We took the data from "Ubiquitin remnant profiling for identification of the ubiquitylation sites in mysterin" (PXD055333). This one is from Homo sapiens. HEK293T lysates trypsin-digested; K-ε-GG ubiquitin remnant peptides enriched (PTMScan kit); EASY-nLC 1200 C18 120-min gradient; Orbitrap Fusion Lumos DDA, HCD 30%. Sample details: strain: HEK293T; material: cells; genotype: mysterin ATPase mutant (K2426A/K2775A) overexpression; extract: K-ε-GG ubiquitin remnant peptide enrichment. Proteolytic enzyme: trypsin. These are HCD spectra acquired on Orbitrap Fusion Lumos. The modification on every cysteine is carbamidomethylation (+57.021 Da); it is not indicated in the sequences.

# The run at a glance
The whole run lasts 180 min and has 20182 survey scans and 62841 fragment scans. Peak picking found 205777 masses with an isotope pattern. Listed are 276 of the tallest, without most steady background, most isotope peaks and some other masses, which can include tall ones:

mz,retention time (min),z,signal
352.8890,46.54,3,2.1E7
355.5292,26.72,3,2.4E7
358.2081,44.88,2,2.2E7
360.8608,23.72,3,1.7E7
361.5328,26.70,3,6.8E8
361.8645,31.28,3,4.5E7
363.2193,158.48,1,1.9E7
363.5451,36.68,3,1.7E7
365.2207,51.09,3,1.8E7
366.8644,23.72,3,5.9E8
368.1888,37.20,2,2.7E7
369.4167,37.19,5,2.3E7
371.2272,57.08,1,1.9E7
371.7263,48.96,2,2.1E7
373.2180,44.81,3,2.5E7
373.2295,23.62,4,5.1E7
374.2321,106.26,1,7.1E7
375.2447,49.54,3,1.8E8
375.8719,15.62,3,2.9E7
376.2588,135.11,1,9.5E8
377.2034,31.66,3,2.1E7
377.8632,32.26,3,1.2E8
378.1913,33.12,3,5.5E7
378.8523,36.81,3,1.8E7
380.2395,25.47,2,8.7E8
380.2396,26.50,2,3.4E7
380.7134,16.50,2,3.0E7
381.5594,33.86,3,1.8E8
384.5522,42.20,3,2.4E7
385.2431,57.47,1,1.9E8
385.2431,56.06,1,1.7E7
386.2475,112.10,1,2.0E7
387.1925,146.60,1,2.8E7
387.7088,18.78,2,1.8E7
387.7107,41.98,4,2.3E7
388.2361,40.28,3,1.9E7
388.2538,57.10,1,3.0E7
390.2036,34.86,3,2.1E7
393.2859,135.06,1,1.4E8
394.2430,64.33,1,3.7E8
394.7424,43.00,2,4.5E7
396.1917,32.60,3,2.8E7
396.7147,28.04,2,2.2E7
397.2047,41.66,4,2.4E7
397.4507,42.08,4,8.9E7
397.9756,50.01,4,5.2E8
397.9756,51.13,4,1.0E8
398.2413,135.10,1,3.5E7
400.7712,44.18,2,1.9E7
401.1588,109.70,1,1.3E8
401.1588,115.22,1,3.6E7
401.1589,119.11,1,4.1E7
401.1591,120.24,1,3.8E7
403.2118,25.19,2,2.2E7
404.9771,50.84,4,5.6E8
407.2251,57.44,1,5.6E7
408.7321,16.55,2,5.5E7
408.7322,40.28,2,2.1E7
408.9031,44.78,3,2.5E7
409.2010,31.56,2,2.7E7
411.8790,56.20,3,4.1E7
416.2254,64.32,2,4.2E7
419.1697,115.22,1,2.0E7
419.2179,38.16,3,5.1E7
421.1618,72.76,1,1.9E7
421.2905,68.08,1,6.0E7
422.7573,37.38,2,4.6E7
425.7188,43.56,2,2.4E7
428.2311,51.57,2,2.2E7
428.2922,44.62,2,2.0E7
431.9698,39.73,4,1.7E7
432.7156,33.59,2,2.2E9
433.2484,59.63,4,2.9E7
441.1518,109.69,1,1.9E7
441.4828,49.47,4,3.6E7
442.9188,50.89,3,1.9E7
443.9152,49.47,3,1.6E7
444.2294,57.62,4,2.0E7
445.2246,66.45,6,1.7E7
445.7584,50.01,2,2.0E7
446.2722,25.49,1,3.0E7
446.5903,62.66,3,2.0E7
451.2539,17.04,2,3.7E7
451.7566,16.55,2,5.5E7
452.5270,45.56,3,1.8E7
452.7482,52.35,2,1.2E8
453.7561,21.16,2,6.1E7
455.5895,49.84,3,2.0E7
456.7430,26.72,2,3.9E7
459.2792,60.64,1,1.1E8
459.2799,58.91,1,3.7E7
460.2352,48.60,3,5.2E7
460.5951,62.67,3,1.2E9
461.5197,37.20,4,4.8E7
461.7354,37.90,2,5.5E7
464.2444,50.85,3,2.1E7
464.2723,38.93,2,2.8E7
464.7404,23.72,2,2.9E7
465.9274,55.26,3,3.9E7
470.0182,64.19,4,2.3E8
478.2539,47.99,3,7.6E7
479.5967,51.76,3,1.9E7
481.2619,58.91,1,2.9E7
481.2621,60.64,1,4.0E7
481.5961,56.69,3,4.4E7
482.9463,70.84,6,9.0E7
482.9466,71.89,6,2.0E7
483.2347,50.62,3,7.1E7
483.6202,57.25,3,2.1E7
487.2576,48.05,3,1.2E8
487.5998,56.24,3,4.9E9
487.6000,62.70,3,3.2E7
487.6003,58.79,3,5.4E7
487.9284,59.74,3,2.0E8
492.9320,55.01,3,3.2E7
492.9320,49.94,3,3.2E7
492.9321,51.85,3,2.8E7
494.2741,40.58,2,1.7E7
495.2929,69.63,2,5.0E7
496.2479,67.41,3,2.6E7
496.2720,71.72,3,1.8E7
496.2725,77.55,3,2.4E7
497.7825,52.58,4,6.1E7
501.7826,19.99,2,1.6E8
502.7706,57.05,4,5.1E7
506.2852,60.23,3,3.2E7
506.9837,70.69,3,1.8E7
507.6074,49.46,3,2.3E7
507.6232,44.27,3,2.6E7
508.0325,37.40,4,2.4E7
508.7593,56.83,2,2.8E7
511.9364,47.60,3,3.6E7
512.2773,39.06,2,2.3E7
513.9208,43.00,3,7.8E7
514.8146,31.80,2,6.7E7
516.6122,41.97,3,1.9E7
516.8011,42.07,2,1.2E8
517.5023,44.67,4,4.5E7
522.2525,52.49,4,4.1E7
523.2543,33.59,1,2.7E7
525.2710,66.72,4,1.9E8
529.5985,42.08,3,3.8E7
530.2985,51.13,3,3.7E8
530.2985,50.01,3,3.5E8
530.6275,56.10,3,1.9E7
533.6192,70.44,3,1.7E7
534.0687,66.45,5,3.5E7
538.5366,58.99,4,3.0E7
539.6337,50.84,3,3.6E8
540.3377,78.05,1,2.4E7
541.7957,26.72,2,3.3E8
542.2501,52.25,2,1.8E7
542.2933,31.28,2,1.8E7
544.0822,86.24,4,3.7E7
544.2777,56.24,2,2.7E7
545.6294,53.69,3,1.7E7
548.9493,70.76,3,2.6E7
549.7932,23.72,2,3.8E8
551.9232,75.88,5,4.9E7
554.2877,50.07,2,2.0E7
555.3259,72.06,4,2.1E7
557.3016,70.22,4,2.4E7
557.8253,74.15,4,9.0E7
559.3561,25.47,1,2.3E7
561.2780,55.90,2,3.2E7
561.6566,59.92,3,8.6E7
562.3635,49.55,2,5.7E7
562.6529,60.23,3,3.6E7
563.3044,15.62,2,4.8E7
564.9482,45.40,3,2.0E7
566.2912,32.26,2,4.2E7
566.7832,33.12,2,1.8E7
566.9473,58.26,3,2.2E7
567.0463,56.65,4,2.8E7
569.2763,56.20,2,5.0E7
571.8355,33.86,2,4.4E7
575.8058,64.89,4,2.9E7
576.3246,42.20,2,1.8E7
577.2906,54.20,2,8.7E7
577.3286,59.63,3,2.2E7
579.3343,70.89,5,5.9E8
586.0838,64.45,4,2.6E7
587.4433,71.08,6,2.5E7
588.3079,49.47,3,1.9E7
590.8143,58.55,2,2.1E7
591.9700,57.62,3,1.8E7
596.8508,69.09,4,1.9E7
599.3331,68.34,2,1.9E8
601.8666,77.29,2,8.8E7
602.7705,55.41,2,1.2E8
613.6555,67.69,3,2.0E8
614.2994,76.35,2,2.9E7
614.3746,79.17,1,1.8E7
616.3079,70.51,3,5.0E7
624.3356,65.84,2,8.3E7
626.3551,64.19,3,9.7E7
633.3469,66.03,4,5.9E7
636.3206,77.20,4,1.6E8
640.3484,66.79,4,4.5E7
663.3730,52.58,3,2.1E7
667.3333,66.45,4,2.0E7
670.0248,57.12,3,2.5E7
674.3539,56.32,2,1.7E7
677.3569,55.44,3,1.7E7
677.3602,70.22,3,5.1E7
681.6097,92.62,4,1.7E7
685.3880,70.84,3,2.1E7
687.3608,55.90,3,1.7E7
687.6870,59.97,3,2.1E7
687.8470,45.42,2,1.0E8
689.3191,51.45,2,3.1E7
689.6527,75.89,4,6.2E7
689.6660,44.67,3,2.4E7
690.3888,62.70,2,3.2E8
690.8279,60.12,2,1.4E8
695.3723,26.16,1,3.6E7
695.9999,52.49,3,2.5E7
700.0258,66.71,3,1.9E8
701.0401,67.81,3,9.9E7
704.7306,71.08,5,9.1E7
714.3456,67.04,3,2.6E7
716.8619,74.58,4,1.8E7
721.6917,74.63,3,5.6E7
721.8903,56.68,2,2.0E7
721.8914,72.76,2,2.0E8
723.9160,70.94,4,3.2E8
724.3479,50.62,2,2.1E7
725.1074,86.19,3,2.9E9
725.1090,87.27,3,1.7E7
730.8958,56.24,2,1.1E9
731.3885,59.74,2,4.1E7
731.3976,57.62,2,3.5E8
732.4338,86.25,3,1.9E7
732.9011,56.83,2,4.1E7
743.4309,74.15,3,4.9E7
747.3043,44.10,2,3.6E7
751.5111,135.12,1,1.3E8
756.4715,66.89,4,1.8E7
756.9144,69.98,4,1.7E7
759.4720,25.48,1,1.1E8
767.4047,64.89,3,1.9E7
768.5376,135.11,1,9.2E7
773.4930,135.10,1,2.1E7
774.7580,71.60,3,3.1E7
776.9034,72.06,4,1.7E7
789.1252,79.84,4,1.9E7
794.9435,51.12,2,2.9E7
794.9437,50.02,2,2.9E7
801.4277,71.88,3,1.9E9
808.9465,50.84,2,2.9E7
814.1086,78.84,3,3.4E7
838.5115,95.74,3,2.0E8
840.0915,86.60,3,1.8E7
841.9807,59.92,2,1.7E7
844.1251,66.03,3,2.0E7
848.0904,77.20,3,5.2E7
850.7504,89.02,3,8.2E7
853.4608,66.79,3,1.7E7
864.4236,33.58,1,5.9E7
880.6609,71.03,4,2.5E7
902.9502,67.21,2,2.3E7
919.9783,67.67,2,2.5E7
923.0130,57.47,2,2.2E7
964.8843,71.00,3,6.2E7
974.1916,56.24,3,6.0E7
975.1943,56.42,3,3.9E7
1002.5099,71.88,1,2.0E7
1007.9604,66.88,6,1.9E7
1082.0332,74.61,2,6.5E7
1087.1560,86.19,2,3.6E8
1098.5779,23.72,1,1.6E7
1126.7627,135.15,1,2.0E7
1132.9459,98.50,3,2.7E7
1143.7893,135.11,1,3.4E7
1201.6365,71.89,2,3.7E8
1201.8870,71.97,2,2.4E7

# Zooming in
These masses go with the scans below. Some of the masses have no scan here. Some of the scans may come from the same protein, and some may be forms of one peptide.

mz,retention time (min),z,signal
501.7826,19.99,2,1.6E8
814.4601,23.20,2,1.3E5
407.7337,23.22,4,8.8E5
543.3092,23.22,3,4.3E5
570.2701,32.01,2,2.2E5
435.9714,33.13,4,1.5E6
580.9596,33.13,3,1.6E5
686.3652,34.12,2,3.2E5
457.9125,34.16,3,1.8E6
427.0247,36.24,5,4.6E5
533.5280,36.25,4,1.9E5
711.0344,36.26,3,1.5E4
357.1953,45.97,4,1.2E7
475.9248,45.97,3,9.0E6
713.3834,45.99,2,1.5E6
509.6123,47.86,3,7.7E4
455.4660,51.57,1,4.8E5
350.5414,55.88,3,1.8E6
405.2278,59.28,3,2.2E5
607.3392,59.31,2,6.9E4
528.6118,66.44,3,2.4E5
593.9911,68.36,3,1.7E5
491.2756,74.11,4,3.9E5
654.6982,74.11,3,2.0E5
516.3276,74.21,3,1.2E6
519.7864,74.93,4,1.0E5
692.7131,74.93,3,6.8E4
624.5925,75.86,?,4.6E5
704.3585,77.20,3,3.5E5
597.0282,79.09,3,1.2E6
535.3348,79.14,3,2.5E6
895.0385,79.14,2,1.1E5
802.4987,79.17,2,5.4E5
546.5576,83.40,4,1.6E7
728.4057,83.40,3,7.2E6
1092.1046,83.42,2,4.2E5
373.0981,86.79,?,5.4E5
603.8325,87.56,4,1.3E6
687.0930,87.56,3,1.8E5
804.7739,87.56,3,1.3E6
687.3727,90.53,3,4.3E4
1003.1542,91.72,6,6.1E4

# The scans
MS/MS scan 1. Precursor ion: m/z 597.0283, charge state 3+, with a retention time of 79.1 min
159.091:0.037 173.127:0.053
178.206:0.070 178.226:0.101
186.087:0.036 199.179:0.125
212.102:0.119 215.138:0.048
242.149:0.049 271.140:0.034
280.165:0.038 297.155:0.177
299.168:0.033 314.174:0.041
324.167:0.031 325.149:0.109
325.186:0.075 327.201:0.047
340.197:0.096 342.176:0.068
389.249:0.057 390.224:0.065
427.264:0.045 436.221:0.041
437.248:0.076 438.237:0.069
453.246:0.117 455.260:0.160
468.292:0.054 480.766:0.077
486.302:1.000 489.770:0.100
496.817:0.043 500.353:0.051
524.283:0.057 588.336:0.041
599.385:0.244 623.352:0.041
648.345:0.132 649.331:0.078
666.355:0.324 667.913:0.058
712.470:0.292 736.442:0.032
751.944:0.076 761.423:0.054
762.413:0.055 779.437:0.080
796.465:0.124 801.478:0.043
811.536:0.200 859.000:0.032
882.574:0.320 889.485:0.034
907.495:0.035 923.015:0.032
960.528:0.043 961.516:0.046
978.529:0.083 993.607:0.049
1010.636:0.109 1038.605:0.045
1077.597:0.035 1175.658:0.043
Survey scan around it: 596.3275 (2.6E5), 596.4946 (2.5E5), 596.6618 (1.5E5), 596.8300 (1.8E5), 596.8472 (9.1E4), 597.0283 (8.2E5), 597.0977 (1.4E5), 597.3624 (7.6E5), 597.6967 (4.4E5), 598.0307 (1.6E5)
Suggested sequence: QGGVLPNIQAVLLPK[GG]K [98%]
Protein: Histone H2AX (H2AX, P16104) (or a close relative)
Fragment ions:
159.091:0.037(?) 173.127:0.053(?)
178.206:0.070(?) 178.226:0.101(?)
186.087:0.036(b(2)) 199.179:0.125(?)
212.102:0.119(PN internal) 215.138:0.048(?)
242.149:0.049(IQ internal) 271.140:0.034(?)
280.165:0.038(?) 297.155:0.177(?)
299.168:0.033(QAV internal) 314.174:0.041(?)
324.167:0.031(b(4)-H2O) 325.149:0.109(b(4)-NH3)
325.186:0.075(LPN internal) 327.201:0.047(GGVL internal)
340.197:0.096(PK[GG] internal) 342.176:0.068(b(4))
389.249:0.057(y(2)) 390.224:0.065(?)
427.264:0.045(a(5)) 436.221:0.041(?)
437.248:0.076(b(5)-H2O) 438.237:0.069(b(5)-NH3)
453.246:0.117(PNIQ internal) 455.260:0.160(b(5))
468.292:0.054(y(3)-H2O) 480.766:0.077(?)
486.302:1.000(y(3)) 489.770:0.100(?)
496.817:0.043(?) 500.353:0.051(?)
524.283:0.057(PNIQA internal) 588.336:0.041(?)
599.385:0.244(y(4)) 623.352:0.041(PNIQAV internal)
648.345:0.132(b(7)-H2O) 649.331:0.078(b(7)-NH3)
666.355:0.324(b(7)) 667.913:0.058(y(11)^2)
712.470:0.292(y(5)) 736.442:0.032(?)
751.944:0.076(?) 761.423:0.054(b(8)-H2O)
762.413:0.055(b(8)-NH3) 779.437:0.080(b(8))
796.465:0.124(?) 801.478:0.043(?)
811.536:0.200(y(6)) 859.000:0.032(?)
882.574:0.320(y(7)) 889.485:0.034(b(9)-H2O)
907.495:0.035(b(9)) 923.015:0.032(?)
960.528:0.043(b(10)-H2O) 961.516:0.046(b(10)-NH3)
978.529:0.083(b(10)) 993.607:0.049(y(8)-NH3)
1010.636:0.109(y(8)) 1038.605:0.045(?)
1077.597:0.035(b(11)) 1175.658:0.043(?)

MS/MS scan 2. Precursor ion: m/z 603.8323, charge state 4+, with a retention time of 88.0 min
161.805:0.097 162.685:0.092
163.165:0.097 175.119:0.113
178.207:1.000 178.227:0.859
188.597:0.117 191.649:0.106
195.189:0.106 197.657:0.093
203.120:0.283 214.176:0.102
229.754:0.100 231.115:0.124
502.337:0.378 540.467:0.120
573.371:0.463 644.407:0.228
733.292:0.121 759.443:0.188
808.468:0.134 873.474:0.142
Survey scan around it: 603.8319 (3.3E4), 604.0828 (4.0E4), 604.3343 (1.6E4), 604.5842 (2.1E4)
Suggested sequence: MVINHLEK[GG]LFVTNDAATILR [90%]
Protein: T-complex protein 1 subunit theta (CCT8, P50990)
Fragment ions:
161.805:0.097(?) 162.685:0.092(?)
163.165:0.097(?) 175.119:0.113(y(1))
178.207:1.000(?) 178.227:0.859(?)
188.597:0.117(?) 191.649:0.106(?)
195.189:0.106(?) 197.657:0.093(?)
203.120:0.283(a(2)) 214.176:0.102(?)
229.754:0.100(?) 231.115:0.124(b(2))
502.337:0.378(y(4)) 540.467:0.120(?)
573.371:0.463(y(5)) 644.407:0.228(y(6))
733.292:0.121(?) 759.443:0.188(y(7))
808.468:0.134(?) 873.474:0.142(y(8))

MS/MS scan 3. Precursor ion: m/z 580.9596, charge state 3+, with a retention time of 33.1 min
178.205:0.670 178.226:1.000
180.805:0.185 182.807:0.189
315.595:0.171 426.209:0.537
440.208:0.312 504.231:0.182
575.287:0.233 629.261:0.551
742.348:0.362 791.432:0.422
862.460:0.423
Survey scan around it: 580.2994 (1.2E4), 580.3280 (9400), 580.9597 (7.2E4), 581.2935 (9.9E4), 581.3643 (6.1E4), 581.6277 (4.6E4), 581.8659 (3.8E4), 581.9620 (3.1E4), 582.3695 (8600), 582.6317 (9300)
Suggested sequence: GGAGRDDLHAGTALHHR [90%]
Protein: POU domain, class 3, transcription factor 3 (POU3F3, P20264)
Fragment ions:
178.205:0.670(?) 178.226:1.000(?)
180.805:0.185(?) 182.807:0.189(?)
315.595:0.171(?) 426.209:0.537(?)
440.208:0.312(b(9)^2) 504.231:0.182(b(11)^2)
575.287:0.233(precursor-NH3^3) 629.261:0.551(b(7))
742.348:0.362(b(8)) 791.432:0.422(y(7))
862.460:0.423(y(8))

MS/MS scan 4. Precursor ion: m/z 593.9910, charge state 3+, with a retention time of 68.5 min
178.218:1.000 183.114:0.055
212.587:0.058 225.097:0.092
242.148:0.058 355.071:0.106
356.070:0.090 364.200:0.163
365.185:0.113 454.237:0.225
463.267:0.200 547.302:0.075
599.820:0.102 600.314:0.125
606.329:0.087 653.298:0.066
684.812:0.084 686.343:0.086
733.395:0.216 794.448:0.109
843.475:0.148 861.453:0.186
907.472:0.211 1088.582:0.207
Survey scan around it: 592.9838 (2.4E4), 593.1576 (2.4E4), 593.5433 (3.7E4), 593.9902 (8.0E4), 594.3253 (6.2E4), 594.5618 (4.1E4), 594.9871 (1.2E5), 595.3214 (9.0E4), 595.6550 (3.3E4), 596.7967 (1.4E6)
Suggested sequence: [Acetyl]-ALHVPK[GG]APGFAQM[Oxidation]LK [90%]
Protein: T-complex protein 1 subunit theta (CCT8, P50990)
Fragment ions:
178.218:1.000(?) 183.114:0.055(?)
212.587:0.058(?) 225.097:0.092(?)
242.148:0.058(?) 355.071:0.106(?)
356.070:0.090(?) 364.200:0.163(b(3))
365.185:0.113(?) 454.237:0.225(y(8)^2)
463.267:0.200(b(4)) 547.302:0.075(?)
599.820:0.102(?) 600.314:0.125(?)
606.329:0.087(y(5)) 653.298:0.066(?)
684.812:0.084(?) 686.343:0.086(?)
733.395:0.216(?) 794.448:0.109(?)
843.475:0.148(y(8)-CH4SO) 861.453:0.186(?)
907.472:0.211(y(8)) 1088.582:0.207(?)

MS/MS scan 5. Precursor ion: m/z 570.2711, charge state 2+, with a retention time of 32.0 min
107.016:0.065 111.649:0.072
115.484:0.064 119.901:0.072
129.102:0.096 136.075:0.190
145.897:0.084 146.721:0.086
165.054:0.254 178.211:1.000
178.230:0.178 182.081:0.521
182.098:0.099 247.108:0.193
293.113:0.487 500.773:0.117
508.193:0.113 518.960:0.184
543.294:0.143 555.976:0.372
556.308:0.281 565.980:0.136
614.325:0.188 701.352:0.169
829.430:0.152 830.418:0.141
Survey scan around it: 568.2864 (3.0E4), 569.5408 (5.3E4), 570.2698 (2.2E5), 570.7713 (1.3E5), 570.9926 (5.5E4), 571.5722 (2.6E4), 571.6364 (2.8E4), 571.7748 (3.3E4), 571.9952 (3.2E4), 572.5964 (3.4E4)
Suggested sequence: K[GG]ATQASQEY [99%]
Protein: Histone H2AX (H2AX, P16104)
Fragment ions:
107.016:0.065(?) 111.649:0.072(?)
115.484:0.064(?) 119.901:0.072(?)
129.102:0.096(?) 136.075:0.190(Imm-Y)
145.897:0.084(?) 146.721:0.086(?)
165.054:0.254(?) 178.211:1.000(?)
178.230:0.178(?) 182.081:0.521(y(1))
182.098:0.099(?) 247.108:0.193(?)
293.113:0.487(y(2)-H2O) 500.773:0.117(?)
508.193:0.113(?) 518.960:0.184(?)
543.294:0.143(b(4)) 555.976:0.372(?)
556.308:0.281(?) 565.980:0.136(?)
614.325:0.188(b(5)) 701.352:0.169(b(6))
829.430:0.152(b(7)) 830.418:0.141(?)

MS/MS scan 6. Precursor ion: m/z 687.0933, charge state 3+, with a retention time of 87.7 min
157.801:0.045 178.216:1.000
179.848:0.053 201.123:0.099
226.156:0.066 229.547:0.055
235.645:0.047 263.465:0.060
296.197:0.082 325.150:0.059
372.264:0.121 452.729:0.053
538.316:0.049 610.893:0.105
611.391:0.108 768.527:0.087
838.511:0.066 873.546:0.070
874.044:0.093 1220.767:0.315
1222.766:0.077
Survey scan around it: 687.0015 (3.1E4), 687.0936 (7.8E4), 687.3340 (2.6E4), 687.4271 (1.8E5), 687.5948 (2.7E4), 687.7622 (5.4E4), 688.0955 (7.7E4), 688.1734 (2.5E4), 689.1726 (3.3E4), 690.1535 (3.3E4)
Suggested sequence: VTIAQGGVLPNIQAVLLPKK [90%]
Protein: Histone H2AX (H2AX, P16104) (or a close relative)
Fragment ions:
157.801:0.045(?) 178.216:1.000(?)
179.848:0.053(?) 201.123:0.099(b(2))
226.156:0.066(?) 229.547:0.055(?)
235.645:0.047(?) 263.465:0.060(?)
296.197:0.082(b(3)-H2O) 325.150:0.059(?)
372.264:0.121(y(3)) 452.729:0.053(?)
538.316:0.049(?) 610.893:0.105(y(11)^2)
611.391:0.108(y(11)^2 13C) 768.527:0.087(y(7))
838.511:0.066(?) 873.546:0.070(y(17)^2)
874.044:0.093(y(17)^2 13C) 1220.767:0.315(y(11))
1222.766:0.077(?)

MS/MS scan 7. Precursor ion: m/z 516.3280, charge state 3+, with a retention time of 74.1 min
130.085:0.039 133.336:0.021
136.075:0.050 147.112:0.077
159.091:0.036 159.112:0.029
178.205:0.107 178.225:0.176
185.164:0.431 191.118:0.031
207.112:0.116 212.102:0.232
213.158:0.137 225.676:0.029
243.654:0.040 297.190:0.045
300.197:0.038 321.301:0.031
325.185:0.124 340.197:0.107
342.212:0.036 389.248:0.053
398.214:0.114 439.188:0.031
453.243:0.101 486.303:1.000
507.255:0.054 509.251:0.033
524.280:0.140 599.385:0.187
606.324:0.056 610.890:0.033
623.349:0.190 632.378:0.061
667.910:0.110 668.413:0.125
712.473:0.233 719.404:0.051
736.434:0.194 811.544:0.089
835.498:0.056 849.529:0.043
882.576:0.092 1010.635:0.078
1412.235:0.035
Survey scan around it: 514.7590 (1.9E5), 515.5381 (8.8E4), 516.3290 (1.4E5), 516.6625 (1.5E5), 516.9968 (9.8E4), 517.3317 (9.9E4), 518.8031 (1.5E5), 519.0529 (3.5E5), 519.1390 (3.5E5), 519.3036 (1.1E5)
Compared with scan 1, the neutral mass is about 242.10 Da lighter. Recurring here: scan 1's y(2), y(3), y(4), y(5), y(6), y(7), y(8) and y(11)^2. Shifted by that mass: that scan's b(5) to 213.158 (b(2) here), b(10) to 736.434 (b(7) here), b(11) to 835.498 (b(8) here).
Suggested sequence: VLPNIQAVLLPK[GG]K [99%]
Protein: Histone H2AX (H2AX, P16104) (or a close relative)
Fragment ions:
130.085:0.039(y(1)-NH3) 133.336:0.021(?)
136.075:0.050(?) 147.112:0.077(y(1))
159.091:0.036(?) 159.112:0.029(?)
178.205:0.107(?) 178.225:0.176(?)
185.164:0.431(a(2)) 191.118:0.031(?)
207.112:0.116(?) 212.102:0.232(PN internal)
213.158:0.137(b(2)) 225.676:0.029(?)
243.654:0.040(y(3)^2) 297.190:0.045(?)
300.197:0.038(y(4)^2) 321.301:0.031(?)
325.185:0.124(LPN internal) 340.197:0.107(PK[GG] internal)
342.212:0.036(?) 389.248:0.053(y(2))
398.214:0.114(?) 439.188:0.031(?)
453.243:0.101(PNIQ internal) 486.303:1.000(y(3))
507.255:0.054(?) 509.251:0.033(?)
524.280:0.140(PNIQA internal) 599.385:0.187(y(4))
606.324:0.056(?) 610.890:0.033(?)
623.349:0.190(PNIQAV internal) 632.378:0.061(?)
667.910:0.110(y(11)^2) 668.413:0.125(y(11)^2 13C)
712.473:0.233(y(5)) 719.404:0.051(b(7)-NH3)
736.434:0.194(b(7)) 811.544:0.089(y(6))
835.498:0.056(b(8)) 849.529:0.043(?)
882.576:0.092(y(7)) 1010.635:0.078(y(8))
1412.235:0.035(?)

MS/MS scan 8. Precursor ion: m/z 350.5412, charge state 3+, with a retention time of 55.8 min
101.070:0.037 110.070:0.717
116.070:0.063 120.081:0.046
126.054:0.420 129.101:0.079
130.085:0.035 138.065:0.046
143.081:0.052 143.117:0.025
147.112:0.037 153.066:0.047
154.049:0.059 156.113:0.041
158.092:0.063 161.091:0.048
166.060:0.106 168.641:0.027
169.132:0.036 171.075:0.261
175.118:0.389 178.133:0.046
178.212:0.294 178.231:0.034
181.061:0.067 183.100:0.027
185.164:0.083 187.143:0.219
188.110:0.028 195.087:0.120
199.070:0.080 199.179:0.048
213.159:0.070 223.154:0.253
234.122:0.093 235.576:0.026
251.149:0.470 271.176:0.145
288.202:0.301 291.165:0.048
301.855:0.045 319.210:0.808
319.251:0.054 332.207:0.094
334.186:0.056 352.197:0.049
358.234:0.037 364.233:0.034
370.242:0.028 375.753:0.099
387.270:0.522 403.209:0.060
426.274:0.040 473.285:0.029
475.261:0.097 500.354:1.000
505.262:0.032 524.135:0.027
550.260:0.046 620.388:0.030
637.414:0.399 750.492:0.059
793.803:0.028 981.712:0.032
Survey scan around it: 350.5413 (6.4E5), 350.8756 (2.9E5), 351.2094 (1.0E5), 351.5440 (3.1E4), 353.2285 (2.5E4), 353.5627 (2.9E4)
Suggested sequence: not identified

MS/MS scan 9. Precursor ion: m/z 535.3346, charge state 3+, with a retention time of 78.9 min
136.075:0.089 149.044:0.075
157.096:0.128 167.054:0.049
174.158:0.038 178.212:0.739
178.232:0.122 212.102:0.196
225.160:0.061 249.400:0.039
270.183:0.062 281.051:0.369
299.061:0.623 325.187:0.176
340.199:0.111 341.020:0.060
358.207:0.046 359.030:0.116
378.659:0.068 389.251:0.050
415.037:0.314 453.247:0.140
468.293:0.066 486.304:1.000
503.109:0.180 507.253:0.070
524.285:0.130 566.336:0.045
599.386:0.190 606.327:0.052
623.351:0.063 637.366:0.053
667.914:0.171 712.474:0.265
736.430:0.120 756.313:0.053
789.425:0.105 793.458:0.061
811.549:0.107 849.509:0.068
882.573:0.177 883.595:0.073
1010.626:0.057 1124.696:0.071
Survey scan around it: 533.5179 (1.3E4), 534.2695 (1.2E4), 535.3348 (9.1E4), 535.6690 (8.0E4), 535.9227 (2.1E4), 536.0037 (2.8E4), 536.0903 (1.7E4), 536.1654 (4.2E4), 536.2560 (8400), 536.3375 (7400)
Against scan 7, the neutral mass is about 57.02 Da heavier. The peaks in common include that scan's y(2), y(3), y(4), y(5), y(6), y(7), y(8) and y(11)^2. Moved by the same mass: scan 7's b(2) to 270.183 (b(3) here), b(7) to 793.458 (b(8) here).
Suggested sequence: GVLPNIQAVLLPK[GG]K [90%]; or GVLPNIQAVLLPKK[GG] [10%]
These differ only in where the modification sits.
Protein: Histone H2AX (H2AX, P16104) (or a close relative)
Fragment ions (first sequence):
136.075:0.089(?) 149.044:0.075(?)
157.096:0.128(b(2)) 167.054:0.049(?)
174.158:0.038(?) 178.212:0.739(?)
178.232:0.122(?) 212.102:0.196(?)
225.160:0.061(?) 249.400:0.039(?)
270.183:0.062(b(3)) 281.051:0.369(?)
299.061:0.623(?) 325.187:0.176(LPN internal)
340.199:0.111(?) 341.020:0.060(?)
358.207:0.046(?) 359.030:0.116(?)
378.659:0.068(?) 389.251:0.050(y(2))
415.037:0.314(?) 453.247:0.140(PNIQ internal)
468.293:0.066(y(3)-H2O) 486.304:1.000(y(3))
503.109:0.180(?) 507.253:0.070(?)
524.285:0.130(PNIQA internal) 566.336:0.045(?)
599.386:0.190(y(4)) 606.327:0.052(?)
623.351:0.063(PNIQAV internal) 637.366:0.053(?)
667.914:0.171(y(11)^2) 712.474:0.265(y(5))
736.430:0.120(?) 756.313:0.053(?)
789.425:0.105(?) 793.458:0.061(b(8))
811.549:0.107(y(6)) 849.509:0.068(?)
882.573:0.177(y(7)) 883.595:0.073(?)
1010.626:0.057(y(8)) 1124.696:0.071(?)

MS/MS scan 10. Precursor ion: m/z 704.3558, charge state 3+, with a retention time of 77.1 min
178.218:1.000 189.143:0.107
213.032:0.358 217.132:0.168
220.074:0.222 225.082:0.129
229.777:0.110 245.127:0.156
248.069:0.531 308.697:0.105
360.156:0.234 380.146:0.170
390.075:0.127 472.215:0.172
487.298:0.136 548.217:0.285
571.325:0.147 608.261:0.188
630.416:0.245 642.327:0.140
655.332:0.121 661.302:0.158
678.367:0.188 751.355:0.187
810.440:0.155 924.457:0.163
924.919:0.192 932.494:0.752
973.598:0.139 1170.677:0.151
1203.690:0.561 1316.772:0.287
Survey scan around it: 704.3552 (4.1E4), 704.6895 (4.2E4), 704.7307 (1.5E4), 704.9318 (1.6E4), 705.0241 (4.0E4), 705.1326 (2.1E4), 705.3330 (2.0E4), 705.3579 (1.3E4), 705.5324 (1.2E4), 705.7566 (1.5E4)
Suggested sequence: SCPFDGMITETK[GG]GTVLIK [85%]; or SCPFDGMITETKGTVLIK[GG] [5%]
These differ only in where the modification sits.
Protein: T-complex protein 1 subunit theta (CCT8, P50990)
Fragment ions (first sequence):
178.218:1.000(?) 189.143:0.107(?)
213.032:0.358(?) 217.132:0.168(?)
220.074:0.222(a(2)) 225.082:0.129(?)
229.777:0.110(?) 245.127:0.156(?)
248.069:0.531(b(2)) 308.697:0.105(?)
360.156:0.234(PFD internal) 380.146:0.170(?)
390.075:0.127(?) 472.215:0.172(?)
487.298:0.136(?) 548.217:0.285(PFDGM internal)
571.325:0.147(?) 608.261:0.188(?)
630.416:0.245(y(6)) 642.327:0.140(?)
655.332:0.121(?) 661.302:0.158(PFDGMI internal)
678.367:0.188(?) 751.355:0.187(?)
810.440:0.155(y(14)^2) 924.457:0.163(?)
924.919:0.192(?) 932.494:0.752(y(16)^2)
973.598:0.139(y(8)) 1170.677:0.151(?)
1203.690:0.561(y(10)) 1316.772:0.287(y(11))

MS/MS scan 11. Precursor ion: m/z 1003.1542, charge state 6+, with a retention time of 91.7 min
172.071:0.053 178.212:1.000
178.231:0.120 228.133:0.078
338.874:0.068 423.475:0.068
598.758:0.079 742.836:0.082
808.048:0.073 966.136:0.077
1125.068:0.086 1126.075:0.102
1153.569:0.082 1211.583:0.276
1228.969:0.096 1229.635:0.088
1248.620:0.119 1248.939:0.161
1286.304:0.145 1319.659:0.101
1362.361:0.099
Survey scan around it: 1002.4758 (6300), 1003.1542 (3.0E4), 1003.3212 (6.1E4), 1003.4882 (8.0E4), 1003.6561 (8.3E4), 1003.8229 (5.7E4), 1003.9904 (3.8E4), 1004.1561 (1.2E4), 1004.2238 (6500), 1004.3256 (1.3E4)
Suggested sequence: unassigned

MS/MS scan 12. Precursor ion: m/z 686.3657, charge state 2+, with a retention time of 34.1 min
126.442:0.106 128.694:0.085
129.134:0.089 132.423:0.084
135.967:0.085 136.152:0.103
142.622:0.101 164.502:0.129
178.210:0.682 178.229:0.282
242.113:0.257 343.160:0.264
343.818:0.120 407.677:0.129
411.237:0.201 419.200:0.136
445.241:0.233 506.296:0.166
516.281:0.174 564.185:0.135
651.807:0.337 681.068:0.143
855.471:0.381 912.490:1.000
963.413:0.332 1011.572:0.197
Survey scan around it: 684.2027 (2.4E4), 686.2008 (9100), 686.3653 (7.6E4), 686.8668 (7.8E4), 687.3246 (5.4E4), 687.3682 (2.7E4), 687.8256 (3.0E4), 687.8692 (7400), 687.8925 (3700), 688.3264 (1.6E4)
Suggested sequence: TSATVGPK[GG]APSGGK [90%]
Protein: Histone H2AX (H2AX, P16104)
Fragment ions:
126.442:0.106(?) 128.694:0.085(?)
129.134:0.089(?) 132.423:0.084(?)
135.967:0.085(?) 136.152:0.103(?)
142.622:0.101(?) 164.502:0.129(?)
178.210:0.682(?) 178.229:0.282(?)
242.113:0.257(b(3)-H2O) 343.160:0.264(b(4)-H2O)
343.818:0.120(?) 407.677:0.129(?)
411.237:0.201(PK[GG]A internal) 419.200:0.136(?)
445.241:0.233(y(5)) 506.296:0.166(?)
516.281:0.174(y(6)) 564.185:0.135(?)
651.807:0.337(?) 681.068:0.143(?)
855.471:0.381(y(8)) 912.490:1.000(y(9))
963.413:0.332(?) 1011.572:0.197(y(10))

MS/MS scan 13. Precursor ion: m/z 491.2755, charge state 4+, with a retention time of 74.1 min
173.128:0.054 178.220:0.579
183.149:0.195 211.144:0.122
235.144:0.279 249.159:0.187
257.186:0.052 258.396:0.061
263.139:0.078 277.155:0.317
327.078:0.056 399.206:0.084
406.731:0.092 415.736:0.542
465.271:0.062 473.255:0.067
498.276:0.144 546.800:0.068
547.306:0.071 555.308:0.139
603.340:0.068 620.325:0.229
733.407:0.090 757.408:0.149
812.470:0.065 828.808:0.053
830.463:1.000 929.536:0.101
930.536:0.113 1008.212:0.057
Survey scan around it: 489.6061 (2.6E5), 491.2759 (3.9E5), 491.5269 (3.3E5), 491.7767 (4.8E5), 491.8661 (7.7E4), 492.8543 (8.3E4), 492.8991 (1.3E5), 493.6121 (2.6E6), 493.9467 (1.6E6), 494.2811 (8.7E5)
Suggested sequence: MKPLMGVIYVPLTDKEK [90%]
Protein: Protein-L-isoaspartate(D-aspartate) O-methyltransferase (PCMT1, P22061)
Fragment ions:
173.128:0.054(?) 178.220:0.579(?)
183.149:0.195(PL-CO internal) 211.144:0.122(PL internal)
235.144:0.279(YV-CO internal) 249.159:0.187(IY-CO internal)
257.186:0.052(?) 258.396:0.061(?)
263.139:0.078(YV internal) 277.155:0.317(IY internal)
327.078:0.056(?) 399.206:0.084(PLMG internal)
406.731:0.092(y(7)-H2O^2) 415.736:0.542(y(7)^2)
465.271:0.062(y(8)^2) 473.255:0.067(?)
498.276:0.144(y(13)^3) 546.800:0.068(y(9)^2)
547.306:0.071(y(9)^2 13C) 555.308:0.139(?)
603.340:0.068(y(10)^2) 620.325:0.229(y(5))
733.407:0.090(y(6)) 757.408:0.149(b(7))
812.470:0.065(?) 828.808:0.053(?)
830.463:1.000(y(7)) 929.536:0.101(y(8))
930.536:0.113(y(8) 13C) 1008.212:0.057(?)

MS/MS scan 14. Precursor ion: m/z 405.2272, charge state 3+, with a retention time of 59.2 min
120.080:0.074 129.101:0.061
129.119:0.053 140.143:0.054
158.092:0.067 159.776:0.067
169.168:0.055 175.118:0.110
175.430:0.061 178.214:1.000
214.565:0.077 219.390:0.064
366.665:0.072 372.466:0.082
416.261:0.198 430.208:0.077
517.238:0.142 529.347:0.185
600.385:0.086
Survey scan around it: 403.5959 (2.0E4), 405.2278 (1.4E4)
Suggested sequence: DKWSPALQIR [99%]
Protein: Ubiquitin-conjugating enzyme E2 N (UBE2N, P61088) (or a close relative)
Fragment ions:
120.080:0.074(?) 129.101:0.061(?)
129.119:0.053(?) 140.143:0.054(?)
158.092:0.067(y(1)-NH3) 159.776:0.067(?)
169.168:0.055(?) 175.118:0.110(y(1))
175.430:0.061(?) 178.214:1.000(?)
214.565:0.077(?) 219.390:0.064(?)
366.665:0.072(?) 372.466:0.082(?)
416.261:0.198(y(3)) 430.208:0.077(b(3))
517.238:0.142(b(4)) 529.347:0.185(y(4))
600.385:0.086(y(5))

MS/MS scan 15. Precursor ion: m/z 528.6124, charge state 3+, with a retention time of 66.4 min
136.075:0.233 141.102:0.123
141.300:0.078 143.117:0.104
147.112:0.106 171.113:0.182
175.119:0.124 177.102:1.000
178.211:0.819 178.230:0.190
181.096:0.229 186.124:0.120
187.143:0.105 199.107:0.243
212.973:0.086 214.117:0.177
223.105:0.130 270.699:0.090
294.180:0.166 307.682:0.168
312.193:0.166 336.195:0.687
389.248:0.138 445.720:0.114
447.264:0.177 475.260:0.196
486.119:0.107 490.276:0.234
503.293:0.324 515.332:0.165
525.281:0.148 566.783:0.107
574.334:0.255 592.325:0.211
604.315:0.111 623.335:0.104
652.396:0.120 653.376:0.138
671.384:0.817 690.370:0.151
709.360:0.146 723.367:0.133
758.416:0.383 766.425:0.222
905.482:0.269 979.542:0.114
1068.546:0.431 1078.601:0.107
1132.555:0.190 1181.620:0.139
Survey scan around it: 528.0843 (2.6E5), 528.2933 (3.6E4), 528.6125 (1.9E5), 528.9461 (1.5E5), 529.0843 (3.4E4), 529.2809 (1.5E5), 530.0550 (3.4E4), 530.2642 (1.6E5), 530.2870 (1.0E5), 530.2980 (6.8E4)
Suggested sequence: GFPTIYFSPANK[GG]K [85%]; or GFPTIYFSPANKK[GG] [10%]
These differ only in where the modification sits.
Protein: Protein disulfide-isomerase A3 (PDIA3, P30101)
Fragment ions (first sequence):
136.075:0.233(Imm-Y) 141.102:0.123(?)
141.300:0.078(?) 143.117:0.104(?)
147.112:0.106(y(1)) 171.113:0.182(PT-CO internal)
175.119:0.124(?) 177.102:1.000(a(2))
178.211:0.819(?) 178.230:0.190(?)
181.096:0.229(PT-H2O internal) 186.124:0.120(?)
187.143:0.105(?) 199.107:0.243(PT internal)
212.973:0.086(?) 214.117:0.177(?)
223.105:0.130(?) 270.699:0.090(?)
294.180:0.166(PTI-H2O internal) 307.682:0.168(?)
312.193:0.166(PTI internal) 336.195:0.687(y(5)^2)
389.248:0.138(y(2)) 445.720:0.114(?)
447.264:0.177(?) 475.260:0.196(?)
486.119:0.107(?) 490.276:0.234(?)
503.293:0.324(y(3)) 515.332:0.165(?)
525.281:0.148(PANK[GG] internal) 566.783:0.107(?)
574.334:0.255(y(4)) 592.325:0.211(?)
604.315:0.111(?) 623.335:0.104(?)
652.396:0.120(?) 653.376:0.138(?)
671.384:0.817(y(5)) 690.370:0.151(y(11)^2)
709.360:0.146(?) 723.367:0.133(?)
758.416:0.383(y(6)) 766.425:0.222(?)
905.482:0.269(y(7)) 979.542:0.114(?)
1068.546:0.431(y(8)) 1078.601:0.107(?)
1132.555:0.190(?) 1181.620:0.139(y(9))

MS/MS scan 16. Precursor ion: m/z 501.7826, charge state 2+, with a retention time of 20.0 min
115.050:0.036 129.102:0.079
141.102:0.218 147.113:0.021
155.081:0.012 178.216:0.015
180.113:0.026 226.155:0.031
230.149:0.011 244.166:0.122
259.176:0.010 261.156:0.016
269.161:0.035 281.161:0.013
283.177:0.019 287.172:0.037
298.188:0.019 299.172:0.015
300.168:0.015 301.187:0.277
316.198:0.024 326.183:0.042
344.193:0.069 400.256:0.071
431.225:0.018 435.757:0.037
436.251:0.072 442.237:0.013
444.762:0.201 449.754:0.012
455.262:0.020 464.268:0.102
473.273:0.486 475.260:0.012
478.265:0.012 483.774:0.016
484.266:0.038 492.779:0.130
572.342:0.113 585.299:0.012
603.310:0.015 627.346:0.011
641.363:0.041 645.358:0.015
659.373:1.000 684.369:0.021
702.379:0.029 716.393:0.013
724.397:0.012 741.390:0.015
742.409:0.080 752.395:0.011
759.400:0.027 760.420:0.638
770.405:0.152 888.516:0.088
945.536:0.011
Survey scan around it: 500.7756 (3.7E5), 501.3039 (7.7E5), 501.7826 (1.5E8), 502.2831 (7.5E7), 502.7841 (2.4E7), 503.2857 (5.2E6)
Suggested sequence: K[GG]TSATVGPK [99%]
Protein: Histone H2AX (H2AX, P16104)
Fragment ions:
115.050:0.036(?) 129.102:0.079(y(1)-H2O)
141.102:0.218(?) 147.113:0.021(y(1))
155.081:0.012(GP internal) 178.216:0.015(?)
180.113:0.026(?) 226.155:0.031(y(2)-H2O)
230.149:0.011(?) 244.166:0.122(y(2))
259.176:0.010(?) 261.156:0.016(?)
269.161:0.035(?) 281.161:0.013(?)
283.177:0.019(y(3)-H2O) 287.172:0.037(?)
298.188:0.019(?) 299.172:0.015(?)
300.168:0.015(?) 301.187:0.277(y(3))
316.198:0.024(a(2)) 326.183:0.042(b(2)-H2O)
344.193:0.069(b(2)) 400.256:0.071(y(4))
431.225:0.018(b(3)) 435.757:0.037(?)
436.251:0.072(?) 442.237:0.013(?)
444.762:0.201(?) 449.754:0.012(?)
455.262:0.020(?) 464.268:0.102(?)
473.273:0.486(?) 475.260:0.012(?)
478.265:0.012(?) 483.774:0.016(?)
484.266:0.038(?) 492.779:0.130(precursor-H2O^2)
572.342:0.113(y(6)) 585.299:0.012(b(5)-H2O)
603.310:0.015(b(5)) 627.346:0.011(?)
641.363:0.041(y(7)-H2O) 645.358:0.015(?)
659.373:1.000(y(7)) 684.369:0.021(b(6)-H2O)
702.379:0.029(b(6)) 716.393:0.013(?)
724.397:0.012(?) 741.390:0.015(b(7)-H2O)
742.409:0.080(y(8)-H2O) 752.395:0.011(?)
759.400:0.027(b(7)) 760.420:0.638(y(8))
770.405:0.152(?) 888.516:0.088(?)
945.536:0.011(?)

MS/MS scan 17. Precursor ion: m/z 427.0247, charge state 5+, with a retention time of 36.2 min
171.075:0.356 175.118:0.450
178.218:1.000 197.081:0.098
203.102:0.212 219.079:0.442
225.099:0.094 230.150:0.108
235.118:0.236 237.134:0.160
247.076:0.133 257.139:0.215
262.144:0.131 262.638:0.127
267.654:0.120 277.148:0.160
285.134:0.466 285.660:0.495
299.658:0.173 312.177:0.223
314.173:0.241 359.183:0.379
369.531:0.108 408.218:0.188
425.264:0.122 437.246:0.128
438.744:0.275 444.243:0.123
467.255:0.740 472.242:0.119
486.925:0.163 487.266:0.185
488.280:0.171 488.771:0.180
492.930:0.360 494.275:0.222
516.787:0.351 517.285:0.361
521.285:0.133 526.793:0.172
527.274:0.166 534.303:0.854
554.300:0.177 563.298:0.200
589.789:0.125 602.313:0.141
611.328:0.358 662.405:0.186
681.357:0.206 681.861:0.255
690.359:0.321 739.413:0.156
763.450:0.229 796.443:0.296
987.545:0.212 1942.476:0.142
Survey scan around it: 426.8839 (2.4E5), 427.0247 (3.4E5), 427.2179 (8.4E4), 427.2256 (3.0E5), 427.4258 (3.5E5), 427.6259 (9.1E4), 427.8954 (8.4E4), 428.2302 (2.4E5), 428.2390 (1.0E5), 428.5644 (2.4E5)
Suggested sequence: HFGK[GG]APGTPHSHTKPYVR [99%]
Protein: Large ribosomal subunit protein eL18 (RPL18, Q07020)
Fragment ions:
171.075:0.356(?) 175.118:0.450(y(1))
178.218:1.000(?) 197.081:0.098(?)
203.102:0.212(?) 219.079:0.442(?)
225.099:0.094(?) 230.150:0.108(?)
235.118:0.236(?) 237.134:0.160(?)
247.076:0.133(?) 257.139:0.215(a(2))
262.144:0.131(?) 262.638:0.127(?)
267.654:0.120(y(4)^2) 277.148:0.160(?)
285.134:0.466(b(2)) 285.660:0.495(?)
299.658:0.173(?) 312.177:0.223(?)
314.173:0.241(?) 359.183:0.379(?)
369.531:0.108(?) 408.218:0.188(?)
425.264:0.122(?) 437.246:0.128(y(3))
438.744:0.275(?) 444.243:0.123(?)
467.255:0.740(?) 472.242:0.119(?)
486.925:0.163(?) 487.266:0.185(?)
488.280:0.171(?) 488.771:0.180(?)
492.930:0.360(y(13)^3) 494.275:0.222(y(8)^2)
516.787:0.351(?) 517.285:0.361(y(4)-NH3)
521.285:0.133(?) 526.793:0.172(?)
527.274:0.166(?) 534.303:0.854(y(4))
554.300:0.177(?) 563.298:0.200(?)
589.789:0.125(?) 602.313:0.141(y(10)-H2O^2)
611.328:0.358(y(10)^2) 662.405:0.186(y(5))
681.357:0.206(y(12)-H2O^2) 681.861:0.255(y(12)-NH3^2)
690.359:0.321(y(12)^2) 739.413:0.156(?)
763.450:0.229(y(6)) 796.443:0.296(?)
987.545:0.212(y(8)) 1942.476:0.142(?)

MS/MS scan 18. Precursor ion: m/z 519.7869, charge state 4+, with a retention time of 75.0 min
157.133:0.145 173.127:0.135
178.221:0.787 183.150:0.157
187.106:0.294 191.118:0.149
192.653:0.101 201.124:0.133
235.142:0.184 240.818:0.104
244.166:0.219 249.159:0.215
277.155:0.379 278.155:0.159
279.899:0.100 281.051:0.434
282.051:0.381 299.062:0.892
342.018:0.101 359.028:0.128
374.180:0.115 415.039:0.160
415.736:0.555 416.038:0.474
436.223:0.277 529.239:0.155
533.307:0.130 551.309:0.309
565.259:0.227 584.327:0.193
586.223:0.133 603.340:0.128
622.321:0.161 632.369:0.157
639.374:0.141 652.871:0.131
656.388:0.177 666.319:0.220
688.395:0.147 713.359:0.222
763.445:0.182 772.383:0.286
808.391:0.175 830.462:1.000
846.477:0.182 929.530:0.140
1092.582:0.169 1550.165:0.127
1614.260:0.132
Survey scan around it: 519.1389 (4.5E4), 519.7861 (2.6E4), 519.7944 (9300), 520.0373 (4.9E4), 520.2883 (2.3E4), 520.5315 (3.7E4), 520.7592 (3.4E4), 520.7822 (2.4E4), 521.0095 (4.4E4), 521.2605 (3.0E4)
Compared with scan 13, the neutral mass is about 114.05 Da heavier. Shared peaks include scan 13's y(7), y(7)^2, y(8) and y(10)^2.
Suggested sequence: MK[GG]PLMGVIYVPLTDKEK [90%]
Protein: Protein-L-isoaspartate(D-aspartate) O-methyltransferase (PCMT1, P22061)
Fragment ions:
157.133:0.145(?) 173.127:0.135(?)
178.221:0.787(?) 183.150:0.157(?)
187.106:0.294(?) 191.118:0.149(?)
192.653:0.101(?) 201.124:0.133(?)
235.142:0.184(?) 240.818:0.104(?)
244.166:0.219(?) 249.159:0.215(?)
277.155:0.379(?) 278.155:0.159(?)
279.899:0.100(?) 281.051:0.434(?)
282.051:0.381(?) 299.062:0.892(?)
342.018:0.101(?) 359.028:0.128(?)
374.180:0.115(b(2)) 415.039:0.160(?)
415.736:0.555(y(7)^2) 416.038:0.474(?)
436.223:0.277(b(7)^2) 529.239:0.155(?)
533.307:0.130(?) 551.309:0.309(?)
565.259:0.227(?) 584.327:0.193(b(4))
586.223:0.133(?) 603.340:0.128(y(10)^2)
622.321:0.161(?) 632.369:0.157(?)
639.374:0.141(?) 652.871:0.131(y(11)^2)
656.388:0.177(?) 666.319:0.220(?)
688.395:0.147(?) 713.359:0.222(?)
763.445:0.182(?) 772.383:0.286(b(6))
808.391:0.175(?) 830.462:1.000(y(7))
846.477:0.182(?) 929.530:0.140(y(8))
1092.582:0.169(y(9)) 1550.165:0.127(?)
1614.260:0.132(?)

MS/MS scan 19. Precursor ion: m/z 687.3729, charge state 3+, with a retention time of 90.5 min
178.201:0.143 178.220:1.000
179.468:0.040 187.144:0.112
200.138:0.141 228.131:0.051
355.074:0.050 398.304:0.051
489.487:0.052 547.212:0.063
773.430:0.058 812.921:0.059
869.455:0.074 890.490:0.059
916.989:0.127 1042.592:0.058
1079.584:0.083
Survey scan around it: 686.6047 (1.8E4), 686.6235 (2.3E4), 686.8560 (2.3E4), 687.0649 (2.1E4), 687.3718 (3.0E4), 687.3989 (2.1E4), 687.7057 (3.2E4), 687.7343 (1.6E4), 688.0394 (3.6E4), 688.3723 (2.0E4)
Suggested sequence: NLPLGWDGKPIPYWLYK [60%]
Protein: Splicing factor 3A subunit 3 (SF3A3, Q12874), if the peptide is right
Fragment ions:
178.201:0.143(?) 178.220:1.000(?)
179.468:0.040(?) 187.144:0.112(?)
200.138:0.141(a(2)) 228.131:0.051(b(2))
355.074:0.050(?) 398.304:0.051(?)
489.487:0.052(?) 547.212:0.063(?)
773.430:0.058(?) 812.921:0.059(?)
869.455:0.074(y(6)) 890.490:0.059(?)
916.989:0.127(y(15)^2) 1042.592:0.058(?)
1079.584:0.083(y(8))

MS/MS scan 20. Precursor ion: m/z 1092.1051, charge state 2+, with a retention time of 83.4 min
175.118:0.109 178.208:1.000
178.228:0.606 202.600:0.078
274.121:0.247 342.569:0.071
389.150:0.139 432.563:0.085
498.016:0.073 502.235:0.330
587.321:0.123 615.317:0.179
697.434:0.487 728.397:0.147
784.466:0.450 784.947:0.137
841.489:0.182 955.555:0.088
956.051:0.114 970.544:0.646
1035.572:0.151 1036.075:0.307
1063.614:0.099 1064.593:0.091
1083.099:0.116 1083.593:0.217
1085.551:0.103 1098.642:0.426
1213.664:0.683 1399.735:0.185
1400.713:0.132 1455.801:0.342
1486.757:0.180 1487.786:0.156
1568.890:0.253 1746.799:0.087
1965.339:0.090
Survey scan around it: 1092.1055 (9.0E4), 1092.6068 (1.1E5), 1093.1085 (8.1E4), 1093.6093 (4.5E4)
Against scan 14, the neutral mass is about 969.54 Da heavier. Recurring here: that scan's y(1). Shifted by that mass: scan 14's b(3) to 1399.735 (b(10) here), b(4) to 1486.757 (b(11) here).
Suggested sequence: ICLDILK[GG]DKWSPALQIR [99%]
Protein: Ubiquitin-conjugating enzyme E2 N (UBE2N, P61088)
Fragment ions:
175.118:0.109(y(1)) 178.208:1.000(?)
178.228:0.606(?) 202.600:0.078(?)
274.121:0.247(b(2)) 342.569:0.071(?)
389.150:0.139(CLD internal) 432.563:0.085(?)
498.016:0.073(?) 502.235:0.330(b(4))
587.321:0.123(a(5)) 615.317:0.179(b(5))
697.434:0.487(y(6)) 728.397:0.147(b(6))
784.466:0.450(y(7)) 784.947:0.137(y(12)^2)
841.489:0.182(y(13)^2) 955.555:0.088(y(15)^2)
956.051:0.114(y(15)^2 13C) 970.544:0.646(b(7))
1035.572:0.151(y(16)^2) 1036.075:0.307(y(16)^2 13C)
1063.614:0.099(?) 1064.593:0.091(?)
1083.099:0.116(precursor-H2O^2) 1083.593:0.217(precursor-NH3^2)
1085.551:0.103(b(8)) 1098.642:0.426(y(9))
1213.664:0.683(b(9)) 1399.735:0.185(b(10))
1400.713:0.132(?) 1455.801:0.342(y(11))
1486.757:0.180(b(11)) 1487.786:0.156(?)
1568.890:0.253(y(12)) 1746.799:0.087(?)
1965.339:0.090(?)

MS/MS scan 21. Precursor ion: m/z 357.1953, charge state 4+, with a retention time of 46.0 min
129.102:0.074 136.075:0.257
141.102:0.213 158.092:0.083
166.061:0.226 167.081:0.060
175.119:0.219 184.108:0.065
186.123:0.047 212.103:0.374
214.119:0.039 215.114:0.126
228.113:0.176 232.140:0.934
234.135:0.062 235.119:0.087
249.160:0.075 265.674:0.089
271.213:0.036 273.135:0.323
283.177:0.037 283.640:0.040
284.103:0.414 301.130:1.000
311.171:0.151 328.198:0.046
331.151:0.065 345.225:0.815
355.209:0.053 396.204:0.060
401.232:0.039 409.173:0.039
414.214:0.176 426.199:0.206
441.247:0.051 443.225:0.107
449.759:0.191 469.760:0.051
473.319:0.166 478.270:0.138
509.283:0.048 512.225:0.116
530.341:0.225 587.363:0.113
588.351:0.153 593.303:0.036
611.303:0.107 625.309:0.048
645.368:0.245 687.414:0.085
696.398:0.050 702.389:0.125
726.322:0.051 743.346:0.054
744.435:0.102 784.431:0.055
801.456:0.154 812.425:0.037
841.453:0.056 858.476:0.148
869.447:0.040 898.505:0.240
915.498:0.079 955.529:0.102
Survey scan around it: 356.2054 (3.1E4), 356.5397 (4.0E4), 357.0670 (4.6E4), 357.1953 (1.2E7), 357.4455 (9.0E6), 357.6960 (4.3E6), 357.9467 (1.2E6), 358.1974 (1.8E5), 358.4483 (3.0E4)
Suggested sequence: IYHPNVDK[GG]LGR [99%]
Protein: Ubiquitin-conjugating enzyme E2 N (UBE2N, P61088)
Fragment ions:
129.102:0.074(?) 136.075:0.257(Imm-Y)
141.102:0.213(?) 158.092:0.083(y(1)-NH3)
166.061:0.226(?) 167.081:0.060(?)
175.119:0.219(y(1)) 184.108:0.065(?)
186.123:0.047(?) 212.103:0.374(?)
214.119:0.039(?) 215.114:0.126(y(2)-NH3)
228.113:0.176(?) 232.140:0.934(y(2))
234.135:0.062(?) 235.119:0.087(?)
249.160:0.075(a(2)) 265.674:0.089(?)
271.213:0.036(?) 273.135:0.323(?)
283.177:0.037(?) 283.640:0.040(?)
284.103:0.414(?) 301.130:1.000(?)
311.171:0.151(PNV internal) 328.198:0.046(y(3)-NH3)
331.151:0.065(?) 345.225:0.815(y(3))
355.209:0.053(?) 396.204:0.060(b(3)-H2O)
401.232:0.039(y(6)^2) 409.173:0.039(?)
414.214:0.176(b(3)) 426.199:0.206(PNVD internal)
441.247:0.051(?) 443.225:0.107(?)
449.759:0.191(?) 469.760:0.051(?)
473.319:0.166(?) 478.270:0.138(?)
509.283:0.048(?) 512.225:0.116(YHPN internal)
530.341:0.225(?) 587.363:0.113(y(4))
588.351:0.153(?) 593.303:0.036(?)
611.303:0.107(?) 625.309:0.048(b(5))
645.368:0.245(?) 687.414:0.085(?)
696.398:0.050(?) 702.389:0.125(y(5))
726.322:0.051(?) 743.346:0.054(?)
744.435:0.102(?) 784.431:0.055(y(6)-NH3)
801.456:0.154(y(6)) 812.425:0.037(?)
841.453:0.056(?) 858.476:0.148(?)
869.447:0.040(?) 898.505:0.240(?)
915.498:0.079(y(7)) 955.529:0.102(?)

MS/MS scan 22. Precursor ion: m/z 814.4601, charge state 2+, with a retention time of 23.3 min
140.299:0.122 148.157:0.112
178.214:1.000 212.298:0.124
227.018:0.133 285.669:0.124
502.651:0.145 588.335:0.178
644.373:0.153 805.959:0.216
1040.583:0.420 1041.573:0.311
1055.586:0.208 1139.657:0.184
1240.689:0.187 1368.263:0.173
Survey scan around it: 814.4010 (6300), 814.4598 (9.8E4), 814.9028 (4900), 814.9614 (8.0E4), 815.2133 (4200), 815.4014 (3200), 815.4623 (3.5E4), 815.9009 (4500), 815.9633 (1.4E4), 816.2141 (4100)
Suggested sequence: KTSATVGPK[GG]APSGGKK [90%]
Protein: Histone H2AX (H2AX, P16104)
Fragment ions:
140.299:0.122(?) 148.157:0.112(?)
178.214:1.000(?) 212.298:0.124(?)
227.018:0.133(?) 285.669:0.124(?)
502.651:0.145(?) 588.335:0.178(b(6))
644.373:0.153(y(7)) 805.959:0.216(?)
1040.583:0.420(y(10)) 1041.573:0.311(?)
1055.586:0.208(b(10)) 1139.657:0.184(y(11))
1240.689:0.187(y(12)) 1368.263:0.173(?)

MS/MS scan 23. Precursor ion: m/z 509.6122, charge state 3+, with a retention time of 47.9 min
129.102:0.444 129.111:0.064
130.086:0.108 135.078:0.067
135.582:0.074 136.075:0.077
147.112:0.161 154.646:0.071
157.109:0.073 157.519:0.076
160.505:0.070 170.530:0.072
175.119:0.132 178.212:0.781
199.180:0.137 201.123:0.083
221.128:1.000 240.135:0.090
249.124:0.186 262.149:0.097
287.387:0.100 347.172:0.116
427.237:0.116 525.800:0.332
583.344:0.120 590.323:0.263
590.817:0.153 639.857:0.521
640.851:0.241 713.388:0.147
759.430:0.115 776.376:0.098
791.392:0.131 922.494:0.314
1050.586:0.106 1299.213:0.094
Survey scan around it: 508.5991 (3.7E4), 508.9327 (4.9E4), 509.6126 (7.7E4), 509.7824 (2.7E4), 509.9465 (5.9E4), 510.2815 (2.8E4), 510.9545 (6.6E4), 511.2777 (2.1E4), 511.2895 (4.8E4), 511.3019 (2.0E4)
Suggested sequence: TFVEKYEK[GG]QIK [99%]
Protein: Hsp90 co-chaperone Cdc37 (CDC37, Q16543)
Fragment ions:
129.102:0.444(y(1)-H2O) 129.111:0.064(?)
130.086:0.108(y(1)-NH3) 135.078:0.067(?)
135.582:0.074(?) 136.075:0.077(Imm-Y)
147.112:0.161(y(1)) 154.646:0.071(?)
157.109:0.073(?) 157.519:0.076(?)
160.505:0.070(?) 170.530:0.072(?)
175.119:0.132(?) 178.212:0.781(?)
199.180:0.137(?) 201.123:0.083(?)
221.128:1.000(a(2)) 240.135:0.090(?)
249.124:0.186(b(2)) 262.149:0.097(?)
287.387:0.100(?) 347.172:0.116(?)
427.237:0.116(?) 525.800:0.332(y(7)^2)
583.344:0.120(?) 590.323:0.263(y(8)^2)
590.817:0.153(?) 639.857:0.521(y(9)^2)
640.851:0.241(?) 713.388:0.147(y(10)^2)
759.430:0.115(y(5)) 776.376:0.098(?)
791.392:0.131(?) 922.494:0.314(y(6))
1050.586:0.106(y(7)) 1299.213:0.094(?)

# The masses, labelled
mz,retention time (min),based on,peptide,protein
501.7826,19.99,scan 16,K[GG]TSATVGPK,H2AX
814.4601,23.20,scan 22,KTSATVGPK[GG]APSGGKK,H2AX
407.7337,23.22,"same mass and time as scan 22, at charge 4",KTSATVGPK[GG]APSGGKK,H2AX
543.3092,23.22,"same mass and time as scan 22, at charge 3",KTSATVGPK[GG]APSGGKK,H2AX
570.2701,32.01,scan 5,K[GG]ATQASQEY,H2AX
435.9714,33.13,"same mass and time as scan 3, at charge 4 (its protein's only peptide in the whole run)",GGAGRDDLHAGTALHHR,POU3F3 (rests on one peptide)
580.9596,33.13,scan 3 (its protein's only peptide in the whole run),GGAGRDDLHAGTALHHR,POU3F3 (rests on one peptide)
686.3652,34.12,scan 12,TSATVGPK[GG]APSGGK,H2AX
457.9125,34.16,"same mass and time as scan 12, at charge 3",TSATVGPK[GG]APSGGK,H2AX
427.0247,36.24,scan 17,HFGK[GG]APGTPHSHTKPYVR,RPL18
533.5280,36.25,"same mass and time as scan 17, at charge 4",HFGK[GG]APGTPHSHTKPYVR,RPL18
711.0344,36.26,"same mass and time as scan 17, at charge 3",HFGK[GG]APGTPHSHTKPYVR,RPL18
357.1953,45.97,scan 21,IYHPNVDK[GG]LGR,UBE2N
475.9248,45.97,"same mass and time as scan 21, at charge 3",IYHPNVDK[GG]LGR,UBE2N
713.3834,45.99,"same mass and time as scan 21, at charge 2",IYHPNVDK[GG]LGR,UBE2N
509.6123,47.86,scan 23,TFVEKYEK[GG]QIK,CDC37
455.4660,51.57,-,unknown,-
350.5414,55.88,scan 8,unknown,-
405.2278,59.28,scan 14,DKWSPALQIR,UBE2N (or a close relative)
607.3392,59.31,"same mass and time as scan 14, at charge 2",DKWSPALQIR,UBE2N (or a close relative)
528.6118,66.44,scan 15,GFPTIYFSPANK[GG]K (site uncertain),PDIA3
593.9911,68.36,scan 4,[Acetyl]-ALHVPK[GG]APGFAQM[Oxidation]LK,CCT8
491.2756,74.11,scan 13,MKPLMGVIYVPLTDKEK,PCMT1
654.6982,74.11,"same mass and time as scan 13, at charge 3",MKPLMGVIYVPLTDKEK,PCMT1
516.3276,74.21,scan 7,VLPNIQAVLLPK[GG]K,H2AX (or a close relative)
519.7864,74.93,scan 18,MK[GG]PLMGVIYVPLTDKEK,PCMT1
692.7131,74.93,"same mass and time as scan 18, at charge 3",MK[GG]PLMGVIYVPLTDKEK,PCMT1
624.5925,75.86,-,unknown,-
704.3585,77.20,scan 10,SCPFDGMITETK[GG]GTVLIK (site uncertain),CCT8
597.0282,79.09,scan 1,QGGVLPNIQAVLLPK[GG]K,H2AX (or a close relative)
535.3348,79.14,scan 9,GVLPNIQAVLLPK[GG]K (site uncertain),H2AX (or a close relative)
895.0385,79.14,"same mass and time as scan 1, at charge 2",QGGVLPNIQAVLLPK[GG]K,H2AX (or a close relative)
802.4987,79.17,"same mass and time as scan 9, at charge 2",GVLPNIQAVLLPK[GG]K (site uncertain),H2AX (or a close relative)
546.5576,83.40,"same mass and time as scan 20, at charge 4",ICLDILK[GG]DKWSPALQIR,UBE2N
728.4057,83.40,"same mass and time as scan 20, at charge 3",ICLDILK[GG]DKWSPALQIR,UBE2N
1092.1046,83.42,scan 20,ICLDILK[GG]DKWSPALQIR,UBE2N
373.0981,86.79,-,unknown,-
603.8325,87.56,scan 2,MVINHLEK[GG]LFVTNDAATILR,CCT8
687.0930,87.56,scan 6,VTIAQGGVLPNIQAVLLPKK,H2AX (or a close relative)
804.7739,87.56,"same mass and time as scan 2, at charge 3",MVINHLEK[GG]LFVTNDAATILR,CCT8
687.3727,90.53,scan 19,NLPLGWDGKPIPYWLYK (uncertain),"SF3A3, if the peptide is right"
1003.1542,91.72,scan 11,unknown,-

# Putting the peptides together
- Scans 1, 5, 6, 7, 9, 12, 16 and 22: 8 peptides of Histone H2AX (H2AX, P16104). These scans cover residues 101-143 of its 143 residues. 4 of the peptides could also come from a close relative.
- Scans 2, 4 and 10: 3 peptides of T-complex protein 1 subunit theta (CCT8, P50990). These scans cover residues 2-16, 55-74 and 243-260 of its 548 residues.
- Scans 14, 20 and 21: 3 peptides of Ubiquitin-conjugating enzyme E2 N (UBE2N, P61088). These scans cover residues 75-102 of its 152 residues. 1 of the peptides could also come from a close relative.